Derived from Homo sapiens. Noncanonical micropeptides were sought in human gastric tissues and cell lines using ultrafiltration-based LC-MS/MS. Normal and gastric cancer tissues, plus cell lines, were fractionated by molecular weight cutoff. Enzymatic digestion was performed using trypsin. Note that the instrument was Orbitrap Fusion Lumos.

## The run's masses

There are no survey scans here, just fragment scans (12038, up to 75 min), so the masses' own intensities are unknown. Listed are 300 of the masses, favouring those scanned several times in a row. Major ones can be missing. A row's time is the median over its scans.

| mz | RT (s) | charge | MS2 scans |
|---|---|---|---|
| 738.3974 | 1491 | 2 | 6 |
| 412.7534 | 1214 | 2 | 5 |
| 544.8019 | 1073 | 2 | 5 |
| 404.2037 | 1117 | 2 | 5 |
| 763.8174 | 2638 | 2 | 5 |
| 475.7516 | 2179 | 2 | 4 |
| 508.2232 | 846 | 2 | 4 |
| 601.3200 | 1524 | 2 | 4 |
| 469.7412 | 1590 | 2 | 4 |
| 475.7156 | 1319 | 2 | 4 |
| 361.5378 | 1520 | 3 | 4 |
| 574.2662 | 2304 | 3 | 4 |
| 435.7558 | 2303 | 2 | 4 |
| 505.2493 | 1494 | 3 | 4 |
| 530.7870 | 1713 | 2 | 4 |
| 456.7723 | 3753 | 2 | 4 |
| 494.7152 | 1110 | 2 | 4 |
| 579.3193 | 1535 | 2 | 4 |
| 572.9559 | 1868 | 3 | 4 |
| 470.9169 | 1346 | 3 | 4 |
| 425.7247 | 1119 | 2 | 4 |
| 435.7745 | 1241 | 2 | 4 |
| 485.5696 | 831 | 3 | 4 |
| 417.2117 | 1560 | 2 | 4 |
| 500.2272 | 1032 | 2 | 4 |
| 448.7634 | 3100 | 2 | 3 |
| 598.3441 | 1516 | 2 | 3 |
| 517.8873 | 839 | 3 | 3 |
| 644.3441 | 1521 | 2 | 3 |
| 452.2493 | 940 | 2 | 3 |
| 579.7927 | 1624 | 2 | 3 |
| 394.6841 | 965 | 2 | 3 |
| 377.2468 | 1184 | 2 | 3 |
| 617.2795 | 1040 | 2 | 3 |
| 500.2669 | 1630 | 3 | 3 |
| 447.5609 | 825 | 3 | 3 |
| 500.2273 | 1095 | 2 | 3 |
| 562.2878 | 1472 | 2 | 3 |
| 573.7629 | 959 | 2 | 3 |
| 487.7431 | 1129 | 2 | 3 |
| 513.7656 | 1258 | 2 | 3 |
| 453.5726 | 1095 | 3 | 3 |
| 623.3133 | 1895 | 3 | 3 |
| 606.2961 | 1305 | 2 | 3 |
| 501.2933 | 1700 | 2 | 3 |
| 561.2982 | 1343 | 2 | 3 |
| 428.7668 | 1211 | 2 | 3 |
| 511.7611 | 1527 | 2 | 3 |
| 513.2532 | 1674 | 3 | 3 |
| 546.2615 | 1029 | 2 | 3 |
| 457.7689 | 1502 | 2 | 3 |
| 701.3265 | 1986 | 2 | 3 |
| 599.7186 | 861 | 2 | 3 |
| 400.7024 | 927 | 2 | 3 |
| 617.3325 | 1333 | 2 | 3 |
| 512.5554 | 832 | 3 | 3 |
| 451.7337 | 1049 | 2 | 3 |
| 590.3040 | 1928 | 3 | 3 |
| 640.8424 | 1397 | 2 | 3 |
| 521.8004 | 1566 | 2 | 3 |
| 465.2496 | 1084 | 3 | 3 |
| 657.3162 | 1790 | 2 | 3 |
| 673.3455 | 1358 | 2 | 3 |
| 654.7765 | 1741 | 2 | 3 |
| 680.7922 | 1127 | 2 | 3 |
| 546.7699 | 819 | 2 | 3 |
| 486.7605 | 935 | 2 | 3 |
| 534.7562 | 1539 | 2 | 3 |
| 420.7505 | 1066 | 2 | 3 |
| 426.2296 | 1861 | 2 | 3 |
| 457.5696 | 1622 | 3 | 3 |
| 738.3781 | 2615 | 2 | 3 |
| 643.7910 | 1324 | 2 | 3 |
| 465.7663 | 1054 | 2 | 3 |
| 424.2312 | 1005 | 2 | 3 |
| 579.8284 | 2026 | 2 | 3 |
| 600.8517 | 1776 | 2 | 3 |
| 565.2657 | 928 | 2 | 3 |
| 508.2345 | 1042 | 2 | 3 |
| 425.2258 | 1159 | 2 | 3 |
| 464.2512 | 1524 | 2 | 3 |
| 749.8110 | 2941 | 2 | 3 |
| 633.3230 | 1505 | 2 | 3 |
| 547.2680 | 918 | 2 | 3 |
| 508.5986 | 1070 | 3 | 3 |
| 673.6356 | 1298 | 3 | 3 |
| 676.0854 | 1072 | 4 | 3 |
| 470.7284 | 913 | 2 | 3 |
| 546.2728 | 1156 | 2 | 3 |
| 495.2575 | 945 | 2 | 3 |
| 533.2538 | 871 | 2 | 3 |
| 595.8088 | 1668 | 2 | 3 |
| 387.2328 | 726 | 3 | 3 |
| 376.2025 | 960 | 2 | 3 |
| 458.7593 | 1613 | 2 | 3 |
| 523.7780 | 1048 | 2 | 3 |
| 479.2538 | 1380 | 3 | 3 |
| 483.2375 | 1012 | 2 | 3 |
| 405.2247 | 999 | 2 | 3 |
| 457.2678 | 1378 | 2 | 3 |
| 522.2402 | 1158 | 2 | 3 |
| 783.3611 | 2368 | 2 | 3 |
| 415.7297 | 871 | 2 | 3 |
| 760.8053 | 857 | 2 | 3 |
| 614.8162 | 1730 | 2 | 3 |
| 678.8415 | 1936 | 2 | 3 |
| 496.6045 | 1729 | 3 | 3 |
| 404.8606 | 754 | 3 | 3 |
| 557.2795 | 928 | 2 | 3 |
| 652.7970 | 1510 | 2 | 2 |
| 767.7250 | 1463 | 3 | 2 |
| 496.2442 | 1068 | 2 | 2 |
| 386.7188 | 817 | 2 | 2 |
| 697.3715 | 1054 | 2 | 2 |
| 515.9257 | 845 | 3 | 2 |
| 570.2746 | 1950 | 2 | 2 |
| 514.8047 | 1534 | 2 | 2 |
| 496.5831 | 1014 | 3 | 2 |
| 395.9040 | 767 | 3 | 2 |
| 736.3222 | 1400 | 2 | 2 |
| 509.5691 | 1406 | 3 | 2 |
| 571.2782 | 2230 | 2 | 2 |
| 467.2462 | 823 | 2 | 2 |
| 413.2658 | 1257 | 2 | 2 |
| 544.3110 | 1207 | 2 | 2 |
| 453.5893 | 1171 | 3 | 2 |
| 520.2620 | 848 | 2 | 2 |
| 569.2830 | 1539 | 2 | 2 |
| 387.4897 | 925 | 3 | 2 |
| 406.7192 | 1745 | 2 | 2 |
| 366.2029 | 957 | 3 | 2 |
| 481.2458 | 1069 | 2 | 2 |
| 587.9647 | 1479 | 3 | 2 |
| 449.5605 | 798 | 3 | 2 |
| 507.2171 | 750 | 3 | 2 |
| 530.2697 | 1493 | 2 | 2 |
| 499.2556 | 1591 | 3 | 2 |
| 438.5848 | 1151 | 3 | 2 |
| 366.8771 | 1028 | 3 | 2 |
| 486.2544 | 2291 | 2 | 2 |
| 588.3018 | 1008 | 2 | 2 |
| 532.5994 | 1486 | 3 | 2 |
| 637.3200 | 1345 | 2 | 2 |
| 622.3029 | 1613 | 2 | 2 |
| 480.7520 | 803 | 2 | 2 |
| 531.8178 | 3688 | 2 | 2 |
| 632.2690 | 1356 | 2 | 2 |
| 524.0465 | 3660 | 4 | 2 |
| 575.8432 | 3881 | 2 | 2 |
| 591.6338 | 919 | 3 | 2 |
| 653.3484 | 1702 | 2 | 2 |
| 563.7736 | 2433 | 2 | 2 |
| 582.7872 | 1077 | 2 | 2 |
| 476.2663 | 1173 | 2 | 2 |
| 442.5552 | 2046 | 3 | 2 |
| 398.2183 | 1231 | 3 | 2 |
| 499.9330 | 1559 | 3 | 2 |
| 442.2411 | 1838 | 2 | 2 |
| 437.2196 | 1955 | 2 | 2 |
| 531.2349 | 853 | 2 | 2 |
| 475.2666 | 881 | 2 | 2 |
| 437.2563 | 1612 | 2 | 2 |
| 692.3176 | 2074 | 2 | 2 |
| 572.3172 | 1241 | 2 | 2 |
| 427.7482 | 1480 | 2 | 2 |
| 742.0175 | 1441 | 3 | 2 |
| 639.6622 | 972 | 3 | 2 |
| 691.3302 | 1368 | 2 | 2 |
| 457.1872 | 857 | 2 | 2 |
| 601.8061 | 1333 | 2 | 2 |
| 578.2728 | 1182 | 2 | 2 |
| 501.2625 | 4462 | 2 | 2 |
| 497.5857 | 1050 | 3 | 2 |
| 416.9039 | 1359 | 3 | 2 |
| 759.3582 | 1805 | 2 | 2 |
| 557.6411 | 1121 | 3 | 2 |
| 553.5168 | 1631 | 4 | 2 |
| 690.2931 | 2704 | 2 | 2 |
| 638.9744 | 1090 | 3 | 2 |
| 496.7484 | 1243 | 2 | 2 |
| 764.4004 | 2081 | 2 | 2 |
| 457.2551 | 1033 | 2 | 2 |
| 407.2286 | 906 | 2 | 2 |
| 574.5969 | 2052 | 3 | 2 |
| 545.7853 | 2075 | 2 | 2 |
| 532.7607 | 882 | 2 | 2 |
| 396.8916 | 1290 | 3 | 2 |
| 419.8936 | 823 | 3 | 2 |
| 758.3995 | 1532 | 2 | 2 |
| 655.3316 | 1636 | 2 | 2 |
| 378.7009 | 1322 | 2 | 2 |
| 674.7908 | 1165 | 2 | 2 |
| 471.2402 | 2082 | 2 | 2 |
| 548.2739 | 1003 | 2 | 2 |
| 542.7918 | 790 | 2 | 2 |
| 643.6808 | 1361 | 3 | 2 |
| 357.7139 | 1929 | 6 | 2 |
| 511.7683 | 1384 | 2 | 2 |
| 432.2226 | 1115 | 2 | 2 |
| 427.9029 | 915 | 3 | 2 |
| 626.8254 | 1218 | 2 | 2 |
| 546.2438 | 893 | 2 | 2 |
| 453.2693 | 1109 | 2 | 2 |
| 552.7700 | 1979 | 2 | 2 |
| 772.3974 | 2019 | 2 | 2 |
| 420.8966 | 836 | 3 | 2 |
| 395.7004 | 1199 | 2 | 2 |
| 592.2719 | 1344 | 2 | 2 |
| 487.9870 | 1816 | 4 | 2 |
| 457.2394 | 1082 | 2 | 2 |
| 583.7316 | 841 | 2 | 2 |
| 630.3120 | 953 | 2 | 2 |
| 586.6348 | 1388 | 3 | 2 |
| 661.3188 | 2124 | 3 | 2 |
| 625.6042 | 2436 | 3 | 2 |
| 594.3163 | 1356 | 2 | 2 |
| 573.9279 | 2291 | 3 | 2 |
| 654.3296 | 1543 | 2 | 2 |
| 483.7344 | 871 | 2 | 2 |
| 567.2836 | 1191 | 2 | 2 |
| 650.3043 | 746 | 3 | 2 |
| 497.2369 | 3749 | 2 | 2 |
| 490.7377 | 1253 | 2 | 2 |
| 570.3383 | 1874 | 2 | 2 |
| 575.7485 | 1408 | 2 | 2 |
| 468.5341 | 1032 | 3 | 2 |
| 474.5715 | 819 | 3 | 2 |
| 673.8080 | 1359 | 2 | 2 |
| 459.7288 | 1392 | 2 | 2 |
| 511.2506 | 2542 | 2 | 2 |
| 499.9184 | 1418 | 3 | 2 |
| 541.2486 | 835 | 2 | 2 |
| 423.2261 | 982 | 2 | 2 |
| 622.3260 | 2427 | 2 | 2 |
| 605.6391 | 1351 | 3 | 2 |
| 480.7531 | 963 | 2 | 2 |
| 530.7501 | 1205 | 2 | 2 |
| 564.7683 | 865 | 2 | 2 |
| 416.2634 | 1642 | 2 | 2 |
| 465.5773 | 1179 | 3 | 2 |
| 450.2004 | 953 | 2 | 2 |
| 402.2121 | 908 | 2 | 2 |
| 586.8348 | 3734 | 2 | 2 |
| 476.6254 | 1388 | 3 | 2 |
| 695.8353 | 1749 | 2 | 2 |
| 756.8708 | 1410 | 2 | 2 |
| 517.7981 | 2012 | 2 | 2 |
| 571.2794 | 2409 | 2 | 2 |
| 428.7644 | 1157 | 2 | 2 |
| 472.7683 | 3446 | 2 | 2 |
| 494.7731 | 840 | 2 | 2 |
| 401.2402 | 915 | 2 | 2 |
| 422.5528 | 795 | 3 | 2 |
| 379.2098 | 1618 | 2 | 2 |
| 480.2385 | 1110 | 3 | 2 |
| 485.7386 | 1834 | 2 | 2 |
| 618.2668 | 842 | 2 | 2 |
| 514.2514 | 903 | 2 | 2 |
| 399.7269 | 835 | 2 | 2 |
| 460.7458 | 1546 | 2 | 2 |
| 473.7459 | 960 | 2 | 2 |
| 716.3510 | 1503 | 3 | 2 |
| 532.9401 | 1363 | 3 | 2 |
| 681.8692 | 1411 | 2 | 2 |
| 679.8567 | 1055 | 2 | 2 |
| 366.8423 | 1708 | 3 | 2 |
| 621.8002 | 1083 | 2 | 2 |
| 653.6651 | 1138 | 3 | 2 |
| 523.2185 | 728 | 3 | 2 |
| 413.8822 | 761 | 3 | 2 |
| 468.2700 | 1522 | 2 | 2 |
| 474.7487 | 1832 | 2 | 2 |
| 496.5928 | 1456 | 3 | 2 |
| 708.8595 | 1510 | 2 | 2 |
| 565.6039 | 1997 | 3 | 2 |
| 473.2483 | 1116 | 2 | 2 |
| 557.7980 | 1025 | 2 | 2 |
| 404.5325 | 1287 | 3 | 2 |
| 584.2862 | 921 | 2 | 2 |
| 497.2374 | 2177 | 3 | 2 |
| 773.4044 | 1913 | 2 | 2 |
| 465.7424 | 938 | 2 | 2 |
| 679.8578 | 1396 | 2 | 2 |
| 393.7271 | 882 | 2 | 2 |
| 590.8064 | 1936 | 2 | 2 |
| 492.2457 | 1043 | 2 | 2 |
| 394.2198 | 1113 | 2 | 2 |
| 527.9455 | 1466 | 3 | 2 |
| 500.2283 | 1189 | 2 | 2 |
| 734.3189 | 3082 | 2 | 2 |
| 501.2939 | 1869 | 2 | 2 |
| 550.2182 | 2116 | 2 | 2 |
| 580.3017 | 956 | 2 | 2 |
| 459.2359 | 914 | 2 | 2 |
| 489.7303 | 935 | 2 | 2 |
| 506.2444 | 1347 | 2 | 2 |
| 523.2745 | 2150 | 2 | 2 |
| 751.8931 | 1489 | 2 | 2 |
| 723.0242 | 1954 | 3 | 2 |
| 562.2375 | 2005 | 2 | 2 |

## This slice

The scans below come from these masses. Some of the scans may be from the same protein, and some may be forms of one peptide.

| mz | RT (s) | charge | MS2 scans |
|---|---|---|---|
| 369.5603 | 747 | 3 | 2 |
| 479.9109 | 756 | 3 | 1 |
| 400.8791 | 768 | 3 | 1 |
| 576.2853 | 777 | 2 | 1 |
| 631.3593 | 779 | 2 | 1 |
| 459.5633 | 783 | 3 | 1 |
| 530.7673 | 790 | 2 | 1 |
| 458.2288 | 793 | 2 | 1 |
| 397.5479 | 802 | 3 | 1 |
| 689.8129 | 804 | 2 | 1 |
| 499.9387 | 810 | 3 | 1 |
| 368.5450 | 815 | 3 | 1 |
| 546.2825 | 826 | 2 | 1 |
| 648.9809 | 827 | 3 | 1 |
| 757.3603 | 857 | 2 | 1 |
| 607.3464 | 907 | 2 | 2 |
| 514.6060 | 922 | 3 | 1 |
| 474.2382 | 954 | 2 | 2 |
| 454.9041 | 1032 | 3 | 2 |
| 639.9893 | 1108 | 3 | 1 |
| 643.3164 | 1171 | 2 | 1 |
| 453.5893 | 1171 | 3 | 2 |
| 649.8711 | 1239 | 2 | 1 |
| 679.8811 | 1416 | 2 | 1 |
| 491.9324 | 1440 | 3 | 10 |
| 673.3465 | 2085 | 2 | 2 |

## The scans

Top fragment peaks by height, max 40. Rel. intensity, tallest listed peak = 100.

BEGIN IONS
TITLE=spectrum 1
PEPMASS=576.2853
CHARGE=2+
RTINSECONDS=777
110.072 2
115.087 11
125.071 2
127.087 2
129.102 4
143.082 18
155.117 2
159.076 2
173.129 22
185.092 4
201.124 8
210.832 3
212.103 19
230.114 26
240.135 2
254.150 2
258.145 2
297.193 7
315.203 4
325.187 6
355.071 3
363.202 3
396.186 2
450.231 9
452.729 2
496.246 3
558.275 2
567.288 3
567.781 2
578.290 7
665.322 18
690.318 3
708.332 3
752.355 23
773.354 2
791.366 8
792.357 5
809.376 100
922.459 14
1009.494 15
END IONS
Peak annotations:
m/z 363.202: y3
m/z 450.231: y4
m/z 578.290: y5
m/z 665.322: y6
m/z 752.355: y7
m/z 809.376: y8
m/z 922.459: y9
m/z 1009.494: y10
m/z 143.082: b2
m/z 230.114: b3
m/z 791.366: y8-H2O
m/z 792.357: y8-NH3
m/z 396.186: y8-H2O++
m/z 452.729: y9-H2O++
m/z 496.246: y10-H2O++
m/z 125.071: b2-H2O
m/z 212.103: b3-H2O
m/z 325.187: b4-H2O
m/z 115.087: a2
m/z 159.076: int(AS)
m/z 173.129: int(SL-CO)
m/z 201.124: int(SL)
m/z 240.135: int(SLG-H2O)
m/z 258.145: int(SLG)
Sequence: AASLGSSQSSRT
ID confidence: 99%
Source protein: Isoform 5 of Calpastatin (CAST, P20810-5)

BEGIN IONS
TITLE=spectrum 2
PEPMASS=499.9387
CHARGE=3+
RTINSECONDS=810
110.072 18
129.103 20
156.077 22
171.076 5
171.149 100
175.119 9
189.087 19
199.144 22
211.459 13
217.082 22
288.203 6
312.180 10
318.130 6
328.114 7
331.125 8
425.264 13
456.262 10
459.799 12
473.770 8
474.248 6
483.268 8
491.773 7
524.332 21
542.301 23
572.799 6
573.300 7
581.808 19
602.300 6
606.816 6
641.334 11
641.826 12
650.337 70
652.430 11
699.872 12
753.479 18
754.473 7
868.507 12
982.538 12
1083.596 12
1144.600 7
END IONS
Peak annotations:
m/z 156.077: y1
m/z 312.180: y2
m/z 425.264: y3
m/z 524.332: y4
m/z 652.430: y5
m/z 753.479: y6
m/z 868.507: y7
m/z 982.538: y8
m/z 491.773: y8++
m/z 1083.596: y9
m/z 542.301: y9++
m/z 606.816: y10++
m/z 650.337: y11++
m/z 699.872: y12++
m/z 199.144: b2
m/z 483.268: y8-NH3++
m/z 641.334: y11-H2O++
m/z 641.826: y11-NH3++
m/z 171.149: a2
m/z 189.087: int(SE-CO)
m/z 217.082: int(SE)
m/z 318.130: int(SET)
m/z 331.125: int(TND)
m/z 110.072: imm(H)
Sequence: VVSETNDTKVLRH
ID confidence: 99%
Source protein: Keratin, type I cytoskeletal 18 (KRT18, P05783) (or a close relative)

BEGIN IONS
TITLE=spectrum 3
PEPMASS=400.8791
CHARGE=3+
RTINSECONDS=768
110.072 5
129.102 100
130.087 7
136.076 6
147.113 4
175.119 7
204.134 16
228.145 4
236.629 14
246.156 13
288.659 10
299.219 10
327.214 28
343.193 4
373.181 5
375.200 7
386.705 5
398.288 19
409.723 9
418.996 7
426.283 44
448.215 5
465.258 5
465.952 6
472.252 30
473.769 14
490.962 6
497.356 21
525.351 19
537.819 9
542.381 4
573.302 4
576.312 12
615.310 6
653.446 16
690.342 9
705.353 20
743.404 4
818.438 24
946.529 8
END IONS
Peak annotations:
m/z 175.119: y1
m/z 246.156: y2
m/z 375.200: y3
m/z 472.252: y4
m/z 236.629: y4++
m/z 573.302: y5
m/z 228.145: y2-H2O
Sequence: EKTPATTPEAR
ID confidence: 90%
Source protein: THO complex subunit 2 (THOC2, Q8NI27)

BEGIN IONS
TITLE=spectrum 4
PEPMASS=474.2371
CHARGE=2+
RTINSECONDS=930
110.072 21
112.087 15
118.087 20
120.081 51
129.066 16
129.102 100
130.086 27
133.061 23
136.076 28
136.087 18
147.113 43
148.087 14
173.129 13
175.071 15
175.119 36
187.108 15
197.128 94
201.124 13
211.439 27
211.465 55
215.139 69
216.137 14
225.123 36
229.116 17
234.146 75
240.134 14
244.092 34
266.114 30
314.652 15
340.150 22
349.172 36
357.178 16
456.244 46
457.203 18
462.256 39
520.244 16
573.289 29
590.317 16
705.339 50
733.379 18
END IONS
Peak annotations:
m/z 147.113: y1
m/z 234.146: y2
m/z 349.172: y3
m/z 462.256: y4
m/z 590.317: y5
m/z 705.339: y6
m/z 129.102: y1-H2O
m/z 130.086: y1-NH3
m/z 216.137: y2-H2O
m/z 573.289: y5-NH3
m/z 225.123: b2-H2O
m/z 340.150: b3-H2O
m/z 215.139: a2
m/z 357.178: int(LDQ)
Sequence: ELDQLDSK
ID confidence: 99%
Source protein: Pre-mRNA cleavage complex 2 protein Pcf11 (PCF11, O94913)

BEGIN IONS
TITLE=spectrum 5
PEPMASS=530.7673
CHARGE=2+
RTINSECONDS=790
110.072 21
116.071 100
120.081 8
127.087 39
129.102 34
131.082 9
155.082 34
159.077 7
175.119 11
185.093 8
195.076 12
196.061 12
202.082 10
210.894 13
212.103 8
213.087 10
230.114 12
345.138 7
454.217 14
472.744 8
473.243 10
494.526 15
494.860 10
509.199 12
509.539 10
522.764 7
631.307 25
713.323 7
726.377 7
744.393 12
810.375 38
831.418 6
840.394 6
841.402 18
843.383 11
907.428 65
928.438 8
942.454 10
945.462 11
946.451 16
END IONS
Peak annotations:
m/z 116.071: y1
m/z 230.114: y2
m/z 159.077: b2
m/z 631.307: b6
m/z 744.393: b7
m/z 831.418: b8
m/z 945.462: b9
m/z 473.243: b9++
m/z 212.103: y2-H2O
m/z 213.087: y2-NH3
m/z 726.377: b7-H2O
m/z 928.438: b9-NH3
m/z 131.082: a2
Sequence: GTKSEQLSNP
ID confidence: 99%
Source protein: Histone deacetylase 2 (HDAC2, Q92769)

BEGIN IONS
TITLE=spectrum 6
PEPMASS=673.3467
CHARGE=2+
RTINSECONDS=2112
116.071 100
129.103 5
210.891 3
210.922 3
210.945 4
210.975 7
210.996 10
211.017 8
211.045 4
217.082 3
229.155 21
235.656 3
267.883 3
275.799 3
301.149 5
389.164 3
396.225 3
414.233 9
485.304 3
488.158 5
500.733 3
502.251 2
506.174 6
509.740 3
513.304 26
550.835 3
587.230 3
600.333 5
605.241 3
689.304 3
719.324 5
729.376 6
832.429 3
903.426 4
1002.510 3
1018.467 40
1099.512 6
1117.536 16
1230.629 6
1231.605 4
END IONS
Peak annotations:
m/z 116.071: y1
m/z 229.155: y2
m/z 301.149: b3
m/z 414.233: b4
m/z 513.304: b5
m/z 600.333: b6
m/z 729.376: b7
m/z 903.426: b9
m/z 1018.467: b10
m/z 509.740: b10++
m/z 1117.536: b11
m/z 1230.629: b12
m/z 396.225: b4-H2O
m/z 500.733: b10-H2O++
m/z 1099.512: b11-H2O
m/z 485.304: a5
m/z 217.082: int(SE)
m/z 389.164: int(SSDV)
Sequence: DGKLVSESSDVLP
ID confidence: 99%
Source protein: Keratin, type II cytoskeletal 8 (KRT8, P05787) (or a close relative)

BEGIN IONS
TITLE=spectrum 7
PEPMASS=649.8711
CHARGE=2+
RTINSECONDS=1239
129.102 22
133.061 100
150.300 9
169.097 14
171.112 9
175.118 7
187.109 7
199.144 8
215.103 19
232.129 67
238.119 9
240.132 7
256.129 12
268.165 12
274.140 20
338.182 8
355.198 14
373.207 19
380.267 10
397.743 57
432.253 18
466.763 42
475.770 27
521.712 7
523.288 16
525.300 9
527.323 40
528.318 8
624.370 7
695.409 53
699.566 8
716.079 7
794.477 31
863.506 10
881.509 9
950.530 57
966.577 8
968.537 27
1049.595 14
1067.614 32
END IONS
Peak annotations:
m/z 133.061: y1
m/z 232.129: y2
m/z 171.112: b2
m/z 527.323: b5
m/z 624.370: b6
m/z 695.409: b7
m/z 794.477: b8
m/z 397.743: b8++
m/z 881.509: b9
m/z 968.537: b10
m/z 1067.614: b11
m/z 215.103: y2-NH3
m/z 380.267: b4-H2O
m/z 863.506: b9-H2O
m/z 432.253: b9-H2O++
m/z 950.530: b10-H2O
m/z 475.770: b10-H2O++
m/z 1049.595: b11-H2O
m/z 525.300: b11-H2O++
m/z 169.097: int(PA)
m/z 187.109: int(VS)
m/z 199.144: int(VV)
m/z 256.129: int(VSS-H2O)
m/z 268.165: int(PAV)
m/z 274.140: int(VSS)
m/z 355.198: int(PAVS)
m/z 373.207: int(VSSV)
Sequence: VAKVEPAVSSVVN
ID confidence: 99%
Source protein: Ribosome-binding protein 1 (RRBP1, Q9P2E9)

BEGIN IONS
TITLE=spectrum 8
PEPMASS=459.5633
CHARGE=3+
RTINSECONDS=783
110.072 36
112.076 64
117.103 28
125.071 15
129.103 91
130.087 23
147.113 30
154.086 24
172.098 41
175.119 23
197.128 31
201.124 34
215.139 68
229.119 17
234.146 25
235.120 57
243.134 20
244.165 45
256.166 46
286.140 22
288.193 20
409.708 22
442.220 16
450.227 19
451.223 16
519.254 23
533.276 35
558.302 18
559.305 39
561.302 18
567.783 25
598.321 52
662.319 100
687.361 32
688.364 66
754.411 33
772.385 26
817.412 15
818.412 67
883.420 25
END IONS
Peak annotations:
m/z 147.113: y1
m/z 234.146: y2
m/z 772.385: y8
m/z 519.254: y10++
m/z 567.783: y11++
m/z 243.134: b2
m/z 662.319: b6
m/z 129.103: y1-H2O
m/z 130.087: y1-NH3
m/z 883.420: y9-NH3
m/z 450.227: b9-H2O++
m/z 215.139: a2
m/z 110.072: imm(H)
Sequence: LEPHQGPGTPESK
ID confidence: 99%
Source protein: Nuclear mitotic apparatus protein 1 (NUMA1, Q14980)

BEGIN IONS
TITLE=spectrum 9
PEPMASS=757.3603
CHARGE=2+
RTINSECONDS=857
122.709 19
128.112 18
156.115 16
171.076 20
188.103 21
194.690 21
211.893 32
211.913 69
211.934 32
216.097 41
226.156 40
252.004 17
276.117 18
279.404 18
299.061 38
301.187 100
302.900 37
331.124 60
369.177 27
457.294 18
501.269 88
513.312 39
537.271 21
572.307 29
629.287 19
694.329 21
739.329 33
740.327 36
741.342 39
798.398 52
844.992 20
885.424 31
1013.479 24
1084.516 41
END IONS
Peak annotations:
m/z 276.117: y2
m/z 501.269: y4
m/z 572.307: y5
m/z 798.398: y7
m/z 885.424: y8
m/z 1013.479: y9
m/z 1084.516: y10
m/z 216.097: b2
m/z 331.124: b3
m/z 629.287: b6
m/z 188.103: a2
Sequence: NTDVAQSPEAPKQE
ID confidence: 99%
Source protein: Ribosome-binding protein 1 (RRBP1, Q9P2E9)

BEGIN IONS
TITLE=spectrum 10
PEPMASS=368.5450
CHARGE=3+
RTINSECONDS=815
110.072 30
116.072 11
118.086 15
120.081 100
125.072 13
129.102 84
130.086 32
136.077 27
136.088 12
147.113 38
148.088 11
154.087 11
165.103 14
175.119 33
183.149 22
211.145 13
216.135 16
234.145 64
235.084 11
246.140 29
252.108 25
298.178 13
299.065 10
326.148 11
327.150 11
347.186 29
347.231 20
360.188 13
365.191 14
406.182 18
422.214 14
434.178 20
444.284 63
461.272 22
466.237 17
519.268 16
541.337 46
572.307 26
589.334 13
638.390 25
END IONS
Peak annotations:
m/z 147.113: y1
m/z 234.145: y2
m/z 347.231: y3
m/z 444.284: y4
m/z 541.337: y5
m/z 638.390: y6
m/z 365.191: b3
m/z 466.237: b4
m/z 129.102: y1-H2O
m/z 130.086: y1-NH3
m/z 216.135: y2-H2O
m/z 347.186: b3-H2O
m/z 298.178: int(PLS)
m/z 110.072: imm(H)
Sequence: INHTPPPLSK
ID confidence: 99%
Source protein: THO complex subunit 2 (THOC2, Q8NI27)

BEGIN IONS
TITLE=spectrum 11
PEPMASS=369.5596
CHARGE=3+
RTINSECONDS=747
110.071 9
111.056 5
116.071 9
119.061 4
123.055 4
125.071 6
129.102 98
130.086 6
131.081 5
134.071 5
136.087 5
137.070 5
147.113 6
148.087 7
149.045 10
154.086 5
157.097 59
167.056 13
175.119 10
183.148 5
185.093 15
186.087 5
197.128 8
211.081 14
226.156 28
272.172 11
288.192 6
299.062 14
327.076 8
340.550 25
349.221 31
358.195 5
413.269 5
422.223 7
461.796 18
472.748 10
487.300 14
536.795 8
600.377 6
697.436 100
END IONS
Peak annotations:
m/z 175.119: y1
m/z 272.172: y2
m/z 487.300: y4
m/z 600.377: y5
m/z 697.436: y6
m/z 349.221: y6++
m/z 413.269: y7++
m/z 461.796: y8++
m/z 340.550: y9+++
m/z 185.093: b2
m/z 157.097: a2
m/z 226.156: int(PK)
Sequence: SPPKPLSKPR
ID confidence: 99%
Source protein: Isoform 2 of DNA (cytosine-5)-methyltransferase 1 (DNMT1, P26358-2) (or a close relative)

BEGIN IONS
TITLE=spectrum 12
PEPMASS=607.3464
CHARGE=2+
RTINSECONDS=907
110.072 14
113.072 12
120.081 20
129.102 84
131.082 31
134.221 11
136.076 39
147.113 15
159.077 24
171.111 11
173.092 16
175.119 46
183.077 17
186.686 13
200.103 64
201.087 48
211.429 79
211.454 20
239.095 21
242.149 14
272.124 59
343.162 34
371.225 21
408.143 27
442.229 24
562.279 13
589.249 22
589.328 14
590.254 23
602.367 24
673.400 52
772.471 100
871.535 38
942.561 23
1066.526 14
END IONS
Peak annotations:
m/z 175.119: y1
m/z 602.367: y5
m/z 673.400: y6
m/z 772.471: y7
m/z 871.535: y8
m/z 201.087: b2
m/z 272.124: b3
m/z 343.162: b4
m/z 442.229: b5
m/z 183.077: b2-H2O
m/z 173.092: a2
m/z 171.111: int(AV)
m/z 242.149: int(AAV)
Sequence: AEAAVVAVAEKR
ID confidence: 99%
Source protein: Selenoprotein H (SELENOH, Q8IZQ5)

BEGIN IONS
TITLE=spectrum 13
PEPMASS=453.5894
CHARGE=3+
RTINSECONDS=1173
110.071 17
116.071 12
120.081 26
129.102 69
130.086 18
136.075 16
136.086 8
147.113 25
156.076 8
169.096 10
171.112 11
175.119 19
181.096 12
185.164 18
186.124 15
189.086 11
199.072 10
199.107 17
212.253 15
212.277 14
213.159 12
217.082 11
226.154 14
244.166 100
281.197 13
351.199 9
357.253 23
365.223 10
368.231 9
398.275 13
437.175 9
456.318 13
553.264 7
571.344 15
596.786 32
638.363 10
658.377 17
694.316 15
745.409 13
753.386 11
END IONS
Peak annotations:
m/z 147.113: y1
m/z 244.166: y2
m/z 357.253: y3
m/z 456.318: y4
m/z 571.344: y5
m/z 658.377: y6
m/z 745.409: y7
m/z 186.124: b2
m/z 398.275: b4
m/z 129.102: y1-H2O
m/z 130.086: y1-NH3
m/z 226.154: y2-H2O
m/z 169.096: b2-NH3
m/z 281.197: b3-H2O
m/z 185.164: int(LV-CO)
m/z 189.086: int(SE-CO)
m/z 199.072: int(SE-H2O)
m/z 213.159: int(LV)
m/z 217.082: int(SE)
Sequence: GKLVSESSDVLPK
ID confidence: 99%
Source protein: Keratin, type II cytoskeletal 8 (KRT8, P05787) (or a close relative)

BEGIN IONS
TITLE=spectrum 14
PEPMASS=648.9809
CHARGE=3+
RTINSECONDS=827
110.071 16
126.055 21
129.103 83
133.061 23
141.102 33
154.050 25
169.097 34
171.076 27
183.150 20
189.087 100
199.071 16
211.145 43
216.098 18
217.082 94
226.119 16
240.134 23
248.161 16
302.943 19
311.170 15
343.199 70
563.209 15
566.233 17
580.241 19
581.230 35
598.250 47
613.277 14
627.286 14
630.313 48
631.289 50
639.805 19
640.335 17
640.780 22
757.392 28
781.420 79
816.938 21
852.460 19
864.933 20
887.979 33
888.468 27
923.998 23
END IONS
Peak annotations:
m/z 133.061: y1
m/z 343.199: y3
m/z 757.392: y14++
m/z 864.933: y16++
m/z 217.082: b2
m/z 199.071: b2-H2O
m/z 189.087: a2
Sequence: SESQGNATKNDDLNKPIN
ID confidence: 60%
Next best: none of these (40%)
Source protein: Sister chromatid cohesion protein PDS5 homolog A (PDS5A, Q29RF7), if the peptide is right

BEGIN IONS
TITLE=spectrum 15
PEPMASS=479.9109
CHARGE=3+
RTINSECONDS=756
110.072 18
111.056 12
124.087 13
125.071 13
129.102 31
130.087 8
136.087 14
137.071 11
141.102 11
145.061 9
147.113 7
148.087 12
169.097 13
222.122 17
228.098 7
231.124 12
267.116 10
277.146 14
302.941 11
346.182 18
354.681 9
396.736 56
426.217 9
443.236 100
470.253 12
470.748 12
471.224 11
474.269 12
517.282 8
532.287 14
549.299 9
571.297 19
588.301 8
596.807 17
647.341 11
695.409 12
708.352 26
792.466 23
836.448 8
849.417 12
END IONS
Peak annotations:
m/z 346.182: y4
m/z 443.236: y5
m/z 222.122: y5++
m/z 571.297: y6
m/z 708.352: y7
m/z 354.681: y7++
m/z 836.448: y8
m/z 532.287: y10++
m/z 596.807: y11++
m/z 647.341: y12++
m/z 145.061: b2
m/z 588.301: y11-NH3++
m/z 228.098: b3-H2O
m/z 849.417: b8-H2O
m/z 110.072: imm(H)
Sequence: GSTENIKHQPGGGR
ID confidence: 99%
Source protein: Microtubule-associated protein 4 (MAP4, P27816)

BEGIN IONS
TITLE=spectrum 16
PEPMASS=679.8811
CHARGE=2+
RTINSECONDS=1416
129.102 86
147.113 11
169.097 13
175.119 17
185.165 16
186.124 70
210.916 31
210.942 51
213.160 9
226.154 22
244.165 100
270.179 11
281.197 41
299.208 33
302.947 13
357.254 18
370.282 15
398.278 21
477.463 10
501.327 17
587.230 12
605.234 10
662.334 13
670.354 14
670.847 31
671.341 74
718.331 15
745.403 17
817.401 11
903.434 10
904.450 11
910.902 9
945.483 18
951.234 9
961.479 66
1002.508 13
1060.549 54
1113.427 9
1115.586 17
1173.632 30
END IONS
Same neutral mass as scan 13, in a different charge state, but 4 min later. Recurring here: scan 13's b2, b4, y1, y2, y3 and y7.
Peak annotations:
m/z 147.113: y1
m/z 244.165: y2
m/z 357.254: y3
m/z 745.403: y7
m/z 961.479: y9
m/z 1060.549: y10
m/z 1173.632: y11
m/z 186.124: b2
m/z 299.208: b3
m/z 398.278: b4
m/z 903.434: b9
m/z 1002.508: b10
m/z 1115.586: b11
m/z 129.102: y1-H2O
m/z 226.154: y2-H2O
m/z 169.097: b2-NH3
m/z 281.197: b3-H2O
m/z 370.282: a4
m/z 185.165: int(LV-CO)
m/z 213.160: int(LV)
Sequence: GKLVSESSDVLPK
ID confidence: 99%
Source protein: Keratin, type II cytoskeletal 8 (KRT8, P05787) (or a close relative)

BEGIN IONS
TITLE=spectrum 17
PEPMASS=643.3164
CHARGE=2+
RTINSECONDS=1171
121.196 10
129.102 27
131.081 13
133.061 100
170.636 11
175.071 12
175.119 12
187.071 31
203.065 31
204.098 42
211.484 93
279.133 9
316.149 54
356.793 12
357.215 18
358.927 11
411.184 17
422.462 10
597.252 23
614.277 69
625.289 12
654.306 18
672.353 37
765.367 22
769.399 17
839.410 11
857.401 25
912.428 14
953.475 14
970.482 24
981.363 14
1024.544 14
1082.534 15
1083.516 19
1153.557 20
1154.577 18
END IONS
Peak annotations:
m/z 133.061: y1
m/z 204.098: y2
m/z 614.277: y6
m/z 857.401: y8
m/z 970.482: y9
m/z 203.065: b2
m/z 316.149: b3
m/z 672.353: b6
m/z 769.399: b7
m/z 1082.534: b10
m/z 1153.557: b11
m/z 187.071: y2-NH3
m/z 597.252: y6-NH3
m/z 175.071: a2
m/z 357.215: int(LKD)
m/z 411.184: int(PPSE)
Sequence: SDILKDPPSEAN
ID confidence: 99%
Source protein: RING1 and YY1-binding protein (RYBP, Q8N488)

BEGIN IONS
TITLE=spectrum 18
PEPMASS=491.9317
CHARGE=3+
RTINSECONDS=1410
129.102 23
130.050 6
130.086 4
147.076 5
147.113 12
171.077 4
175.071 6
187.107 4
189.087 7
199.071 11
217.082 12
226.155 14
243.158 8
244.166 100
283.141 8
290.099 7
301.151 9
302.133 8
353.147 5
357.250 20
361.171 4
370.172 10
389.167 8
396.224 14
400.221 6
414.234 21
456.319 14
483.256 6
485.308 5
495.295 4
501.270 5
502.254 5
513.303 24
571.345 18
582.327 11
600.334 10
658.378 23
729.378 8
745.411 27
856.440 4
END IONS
Compared with scan 16, this peptide measures about 115.03 Da heavier. The peaks in common include that scan's y1, y2, y3 and y7. Shifted by that mass: scan 16's b2 to 301.151 (b3 here), b3 to 414.234 (b4 here), b4 to 513.303 (b5 here).
Peak annotations:
m/z 147.113: y1
m/z 244.166: y2
m/z 357.250: y3
m/z 456.319: y4
m/z 571.345: y5
m/z 658.378: y6
m/z 745.411: y7
m/z 301.151: b3
m/z 414.234: b4
m/z 513.303: b5
m/z 600.334: b6
m/z 729.378: b7
m/z 129.102: y1-H2O
m/z 130.086: y1-NH3
m/z 226.155: y2-H2O
m/z 856.440: y8-H2O
m/z 283.141: b3-H2O
m/z 396.224: b4-H2O
m/z 495.295: b5-H2O
m/z 582.327: b6-H2O
m/z 485.308: a5
m/z 147.076: int(SS-CO)
m/z 175.071: int(SS)
m/z 187.107: int(VS)
m/z 189.087: int(SE-CO)
m/z 199.071: int(SE-H2O)
m/z 217.082: int(SE)
m/z 290.099: int(SSD)
m/z 302.133: int(SDV)
m/z 389.167: int(SSDV)
Sequence: DGKLVSESSDVLPK
ID confidence: 99%
Source protein: Keratin, type II cytoskeletal 8 (KRT8, P05787) (or a close relative)

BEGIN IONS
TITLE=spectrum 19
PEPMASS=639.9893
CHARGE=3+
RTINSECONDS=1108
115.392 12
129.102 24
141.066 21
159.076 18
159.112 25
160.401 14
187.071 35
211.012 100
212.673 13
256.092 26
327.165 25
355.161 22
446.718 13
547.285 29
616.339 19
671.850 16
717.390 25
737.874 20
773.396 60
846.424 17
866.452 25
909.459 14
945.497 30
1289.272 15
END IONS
Peak annotations:
m/z 547.285: y5
m/z 717.390: y7
m/z 846.424: y8
m/z 945.497: y9
m/z 616.339: y12++
m/z 737.874: y14++
m/z 773.396: y15++
m/z 866.452: y17++
m/z 187.071: b2
m/z 129.102: y1-H2O
m/z 671.850: y13-NH3++
m/z 256.092: b3-H2O
m/z 355.161: b4-H2O
m/z 159.076: a2
Sequence: ADSVAN(+0.98)QGTKVEGITNQGK
ID confidence: 65%
Next best: ADSVANQ(+0.98)GTKVEGITNQGK (25%)
Source protein: Ribosome-binding protein 1 (RRBP1, Q9P2E9)

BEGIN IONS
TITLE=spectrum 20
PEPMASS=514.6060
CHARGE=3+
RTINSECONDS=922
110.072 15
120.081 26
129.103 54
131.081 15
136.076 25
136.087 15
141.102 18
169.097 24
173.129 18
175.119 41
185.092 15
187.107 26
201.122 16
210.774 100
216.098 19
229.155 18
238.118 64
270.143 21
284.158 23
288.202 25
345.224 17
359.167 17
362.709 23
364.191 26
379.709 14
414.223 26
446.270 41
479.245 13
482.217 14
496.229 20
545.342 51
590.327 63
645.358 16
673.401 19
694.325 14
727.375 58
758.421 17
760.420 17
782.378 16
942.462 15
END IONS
Peak annotations:
m/z 175.119: y1
m/z 288.202: y2
m/z 345.224: y3
m/z 446.270: y4
m/z 545.342: y5
m/z 673.401: y6
m/z 760.420: y7
m/z 359.167: b3
m/z 782.378: b8
Sequence: SRDPPASASQVTGIR
ID confidence: 99%
Source protein: Isoform 2 of DNA (cytosine-5)-methyltransferase 1 (DNMT1, P26358-2)

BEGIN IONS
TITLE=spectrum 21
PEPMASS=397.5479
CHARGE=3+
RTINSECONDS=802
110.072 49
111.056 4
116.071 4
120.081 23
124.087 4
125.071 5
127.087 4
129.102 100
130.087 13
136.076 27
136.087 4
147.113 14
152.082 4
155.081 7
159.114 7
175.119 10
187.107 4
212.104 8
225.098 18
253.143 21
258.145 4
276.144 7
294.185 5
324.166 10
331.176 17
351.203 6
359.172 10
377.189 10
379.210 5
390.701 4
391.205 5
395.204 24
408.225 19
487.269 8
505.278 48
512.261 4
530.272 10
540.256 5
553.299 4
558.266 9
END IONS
Peak annotations:
m/z 147.113: y1
m/z 294.185: y2
m/z 351.203: y3
m/z 408.225: y4
m/z 505.278: y5
m/z 253.143: y5++
m/z 225.098: b2
m/z 324.166: b3
m/z 395.204: b4
m/z 558.266: b5
m/z 129.102: y1-H2O
m/z 130.087: y1-NH3
m/z 377.189: b4-H2O
m/z 540.256: b5-H2O
m/z 530.272: a5
m/z 127.087: int(PG-CO)
m/z 155.081: int(PG)
m/z 159.114: int(SV-CO)
m/z 187.107: int(SV)
m/z 212.104: int(PGG)
m/z 258.145: int(SVA)
m/z 359.172: int(PGGF)
m/z 110.072: imm(H)
m/z 120.081: imm(F)
m/z 136.076: imm(Y)
Sequence: HSVAYKPGGFK
ID confidence: 99%
Source protein: Claudin-18 (CLDN18, P56856)

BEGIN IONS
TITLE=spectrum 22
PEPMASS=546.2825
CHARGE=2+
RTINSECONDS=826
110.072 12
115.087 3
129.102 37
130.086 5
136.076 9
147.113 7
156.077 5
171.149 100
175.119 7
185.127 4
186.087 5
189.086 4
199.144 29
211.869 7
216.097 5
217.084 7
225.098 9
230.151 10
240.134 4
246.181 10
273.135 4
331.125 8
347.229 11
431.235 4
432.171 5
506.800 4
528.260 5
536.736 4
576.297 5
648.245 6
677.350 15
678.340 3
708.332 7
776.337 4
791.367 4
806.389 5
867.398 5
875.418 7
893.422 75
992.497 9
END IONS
Relative to scan 2, the neutral mass is about 406.24 Da lighter. Recurring here: that scan's b2. Shifted by that mass: scan 2's y5 to 246.181 (y2 here), y6 to 347.229 (y3 here), y8 to 576.297 (y5 here), y9 to 677.350 (y6 here).
Peak annotations:
m/z 246.181: y2
m/z 347.229: y3
m/z 576.297: y5
m/z 677.350: y6
m/z 806.389: y7
m/z 893.422: y8
m/z 992.497: y9
m/z 199.144: b2
m/z 875.418: y8-H2O
m/z 171.149: a2
m/z 189.086: int(SE-CO)
m/z 216.097: int(TN)
m/z 217.084: int(SE)
m/z 230.151: int(TK)
m/z 331.125: int(TND)
m/z 432.171: int(SETN)
Sequence: VVSETNDTKV
ID confidence: 99%
Source protein: Keratin, type I cytoskeletal 18 (KRT18, P05783) (or a close relative)

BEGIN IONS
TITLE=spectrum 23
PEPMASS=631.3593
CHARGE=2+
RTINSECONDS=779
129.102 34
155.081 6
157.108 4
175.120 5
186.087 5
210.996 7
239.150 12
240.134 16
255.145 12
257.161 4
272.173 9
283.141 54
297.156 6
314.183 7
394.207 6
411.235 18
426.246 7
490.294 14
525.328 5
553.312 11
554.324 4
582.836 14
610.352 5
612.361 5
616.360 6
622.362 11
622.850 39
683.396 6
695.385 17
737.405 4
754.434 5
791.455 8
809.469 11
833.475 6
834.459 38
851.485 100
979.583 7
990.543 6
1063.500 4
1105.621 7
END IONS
Peak annotations:
m/z 175.120: y1
m/z 272.173: y2
m/z 525.328: y4
m/z 612.361: y5
m/z 683.396: y6
m/z 754.434: y7
m/z 851.485: y8
m/z 426.246: y8++
m/z 979.583: y9
m/z 490.294: y9++
m/z 554.324: y10++
m/z 582.836: y11++
m/z 155.081: b2
m/z 283.141: b3
m/z 411.235: b4
m/z 990.543: b10
m/z 157.108: y1-H2O
m/z 833.475: y8-H2O
m/z 394.207: b4-NH3
m/z 255.145: a3
m/z 622.362: precursor-H2O++
m/z 622.850: precursor-NH3++
m/z 186.087: int(GQ)
m/z 240.134: int(PAA)
m/z 257.161: int(QK)
m/z 314.183: int(GQK)
Sequence: PGQKPAASPRPR
ID confidence: 99%
Source protein: Isoform 5 of Calpastatin (CAST, P20810-5)

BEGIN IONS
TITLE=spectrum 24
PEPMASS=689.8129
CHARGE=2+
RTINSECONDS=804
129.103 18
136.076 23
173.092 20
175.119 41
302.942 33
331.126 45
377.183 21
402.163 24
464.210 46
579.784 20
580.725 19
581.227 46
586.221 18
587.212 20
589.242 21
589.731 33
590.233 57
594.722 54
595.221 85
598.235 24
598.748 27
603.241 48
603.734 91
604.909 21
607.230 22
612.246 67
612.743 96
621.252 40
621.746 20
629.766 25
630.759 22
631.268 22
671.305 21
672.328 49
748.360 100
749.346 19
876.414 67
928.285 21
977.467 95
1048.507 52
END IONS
Peak annotations:
m/z 175.119: y1
m/z 377.183: y3
m/z 464.210: y4
m/z 748.360: y7
m/z 876.414: y8
m/z 977.467: y9
m/z 1048.507: y10
m/z 331.126: b3
m/z 402.163: b4
m/z 631.268: b6
m/z 579.784: y11-H2O++
Sequence: SDQATQGNISSDR
ID confidence: 99%
Source protein: Sister chromatid cohesion protein PDS5 homolog A (PDS5A, Q29RF7)

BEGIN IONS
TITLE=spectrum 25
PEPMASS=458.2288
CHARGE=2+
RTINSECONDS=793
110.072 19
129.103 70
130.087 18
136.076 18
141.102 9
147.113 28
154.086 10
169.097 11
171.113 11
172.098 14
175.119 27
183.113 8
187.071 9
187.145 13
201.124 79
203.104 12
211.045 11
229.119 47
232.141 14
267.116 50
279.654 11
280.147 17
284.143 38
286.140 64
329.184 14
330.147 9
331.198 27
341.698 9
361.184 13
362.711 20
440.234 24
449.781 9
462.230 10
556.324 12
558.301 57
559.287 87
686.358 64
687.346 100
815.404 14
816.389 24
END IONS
Peak annotations:
m/z 175.119: y1
m/z 232.141: y2
m/z 361.184: y3
m/z 462.230: y4
m/z 559.287: y5
m/z 280.147: y5++
m/z 687.346: y7
m/z 816.389: y8
m/z 229.119: b2
m/z 286.140: b3
m/z 201.124: a2
m/z 141.102: int(AP-CO)
m/z 169.097: int(AP)
m/z 187.071: int(EG)
Sequence: VEGAPTQ(+0.98)GR
ID confidence: 99%
Source protein: Ribosome-binding protein 1 (RRBP1, Q9P2E9)

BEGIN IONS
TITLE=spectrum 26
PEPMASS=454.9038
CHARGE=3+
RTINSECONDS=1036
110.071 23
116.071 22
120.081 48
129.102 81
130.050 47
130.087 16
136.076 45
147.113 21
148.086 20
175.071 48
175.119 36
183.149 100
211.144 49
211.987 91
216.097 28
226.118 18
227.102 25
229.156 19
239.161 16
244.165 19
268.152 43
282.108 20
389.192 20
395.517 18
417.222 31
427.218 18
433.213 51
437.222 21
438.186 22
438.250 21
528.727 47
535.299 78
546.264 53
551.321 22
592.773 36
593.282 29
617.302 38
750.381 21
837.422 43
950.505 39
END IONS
Peak annotations:
m/z 147.113: y1
m/z 535.299: y4
m/z 268.152: y4++
m/z 750.381: y6
m/z 837.422: y7
m/z 227.102: b2
m/z 427.218: b4
m/z 129.102: y1-H2O
m/z 130.087: y1-NH3
Sequence: EPISVSSQQM(+15.99)LK
ID confidence: 99%
Source protein: Carbonic anhydrase 2 (CA2, P00921, Bos taurus), a common contaminant

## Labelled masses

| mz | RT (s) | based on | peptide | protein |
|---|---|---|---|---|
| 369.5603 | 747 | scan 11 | SPPKPLSKPR | DNMT1 (or a close relative) |
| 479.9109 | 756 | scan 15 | GSTENIKHQPGGGR | MAP4 |
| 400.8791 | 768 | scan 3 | EKTPATTPEAR | THOC2 |
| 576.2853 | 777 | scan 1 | AASLGSSQSSRT | CAST |
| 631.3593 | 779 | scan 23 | PGQKPAASPRPR | CAST |
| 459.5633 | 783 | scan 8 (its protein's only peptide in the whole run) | LEPHQGPGTPESK | NUMA1 (rests on one peptide) |
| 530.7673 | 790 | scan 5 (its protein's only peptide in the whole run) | GTKSEQLSNP | HDAC2 (rests on one peptide) |
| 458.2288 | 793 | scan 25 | VEGAPTQ(+0.98)GR | RRBP1 |
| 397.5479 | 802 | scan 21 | HSVAYKPGGFK | CLDN18 |
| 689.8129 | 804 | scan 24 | SDQATQGNISSDR | PDS5A |
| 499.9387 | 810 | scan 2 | VVSETNDTKVLRH | KRT18 (or a close relative) |
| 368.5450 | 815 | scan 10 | INHTPPPLSK | THOC2 |
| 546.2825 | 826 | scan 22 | VVSETNDTKV | KRT18 (or a close relative) |
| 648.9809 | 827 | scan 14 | SESQGNATKNDDLNKPIN (uncertain) | PDS5A, if the peptide is right |
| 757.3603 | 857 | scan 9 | NTDVAQSPEAPKQE | RRBP1 |
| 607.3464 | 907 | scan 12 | AEAAVVAVAEKR | SELENOH |
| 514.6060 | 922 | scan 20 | SRDPPASASQVTGIR | DNMT1 |
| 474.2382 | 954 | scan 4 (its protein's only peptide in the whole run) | ELDQLDSK | PCF11 (rests on one peptide) |
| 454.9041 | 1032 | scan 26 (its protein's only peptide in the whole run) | EPISVSSQQM(+15.99)LK | CA2 of Bos taurus, a contaminant (rests on one peptide) |
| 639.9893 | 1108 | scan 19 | ADSVAN(+0.98)QGTKVEGITNQGK (site uncertain) | RRBP1 |
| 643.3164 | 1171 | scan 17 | SDILKDPPSEAN | RYBP |
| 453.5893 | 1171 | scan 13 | GKLVSESSDVLPK | KRT8 (or a close relative) |
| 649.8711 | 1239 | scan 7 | VAKVEPAVSSVVN | RRBP1 |
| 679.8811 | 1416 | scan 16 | GKLVSESSDVLPK | KRT8 (or a close relative) |
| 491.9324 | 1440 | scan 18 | DGKLVSESSDVLPK | KRT8 (or a close relative) |
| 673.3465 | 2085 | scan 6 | DGKLVSESSDVLP | KRT8 (or a close relative) |

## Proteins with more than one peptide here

- Scans 1 and 23: 2 peptides of Isoform 5 of Calpastatin (CAST, P20810-5). These scans cover residues 4-15 and 49-60 of its 756 residues.
- Scans 2 and 22: 2 peptides of Keratin, type I cytoskeletal 18 (KRT18, P05783). These scans cover residues 418-430 of its 430 residues.
- Scans 3 and 10: 2 peptides of THO complex subunit 2 (THOC2, Q8NI27). These scans cover residues 1283-1293 and 1440-1449 of its 1593 residues.
- Scans 6, 13, 16 and 18: 3 peptides of Keratin, type II cytoskeletal 8 (KRT8, P05787). These scans cover residues 470-483 of its 483 residues.
- Scans 7, 9, 19 and 25: 4 peptides of Ribosome-binding protein 1 (RRBP1, Q9P2E9). These scans cover residues 146-158, 282-290, 550-568 and 609-622 of its 1410 residues.
- Scans 11 and 20: 2 peptides of Isoform 2 of DNA (cytosine-5)-methyltransferase 1 (DNMT1, P26358-2). These scans cover residues 127-136 and 150-164 of its 1632 residues. 1 of the peptides could also come from a close relative.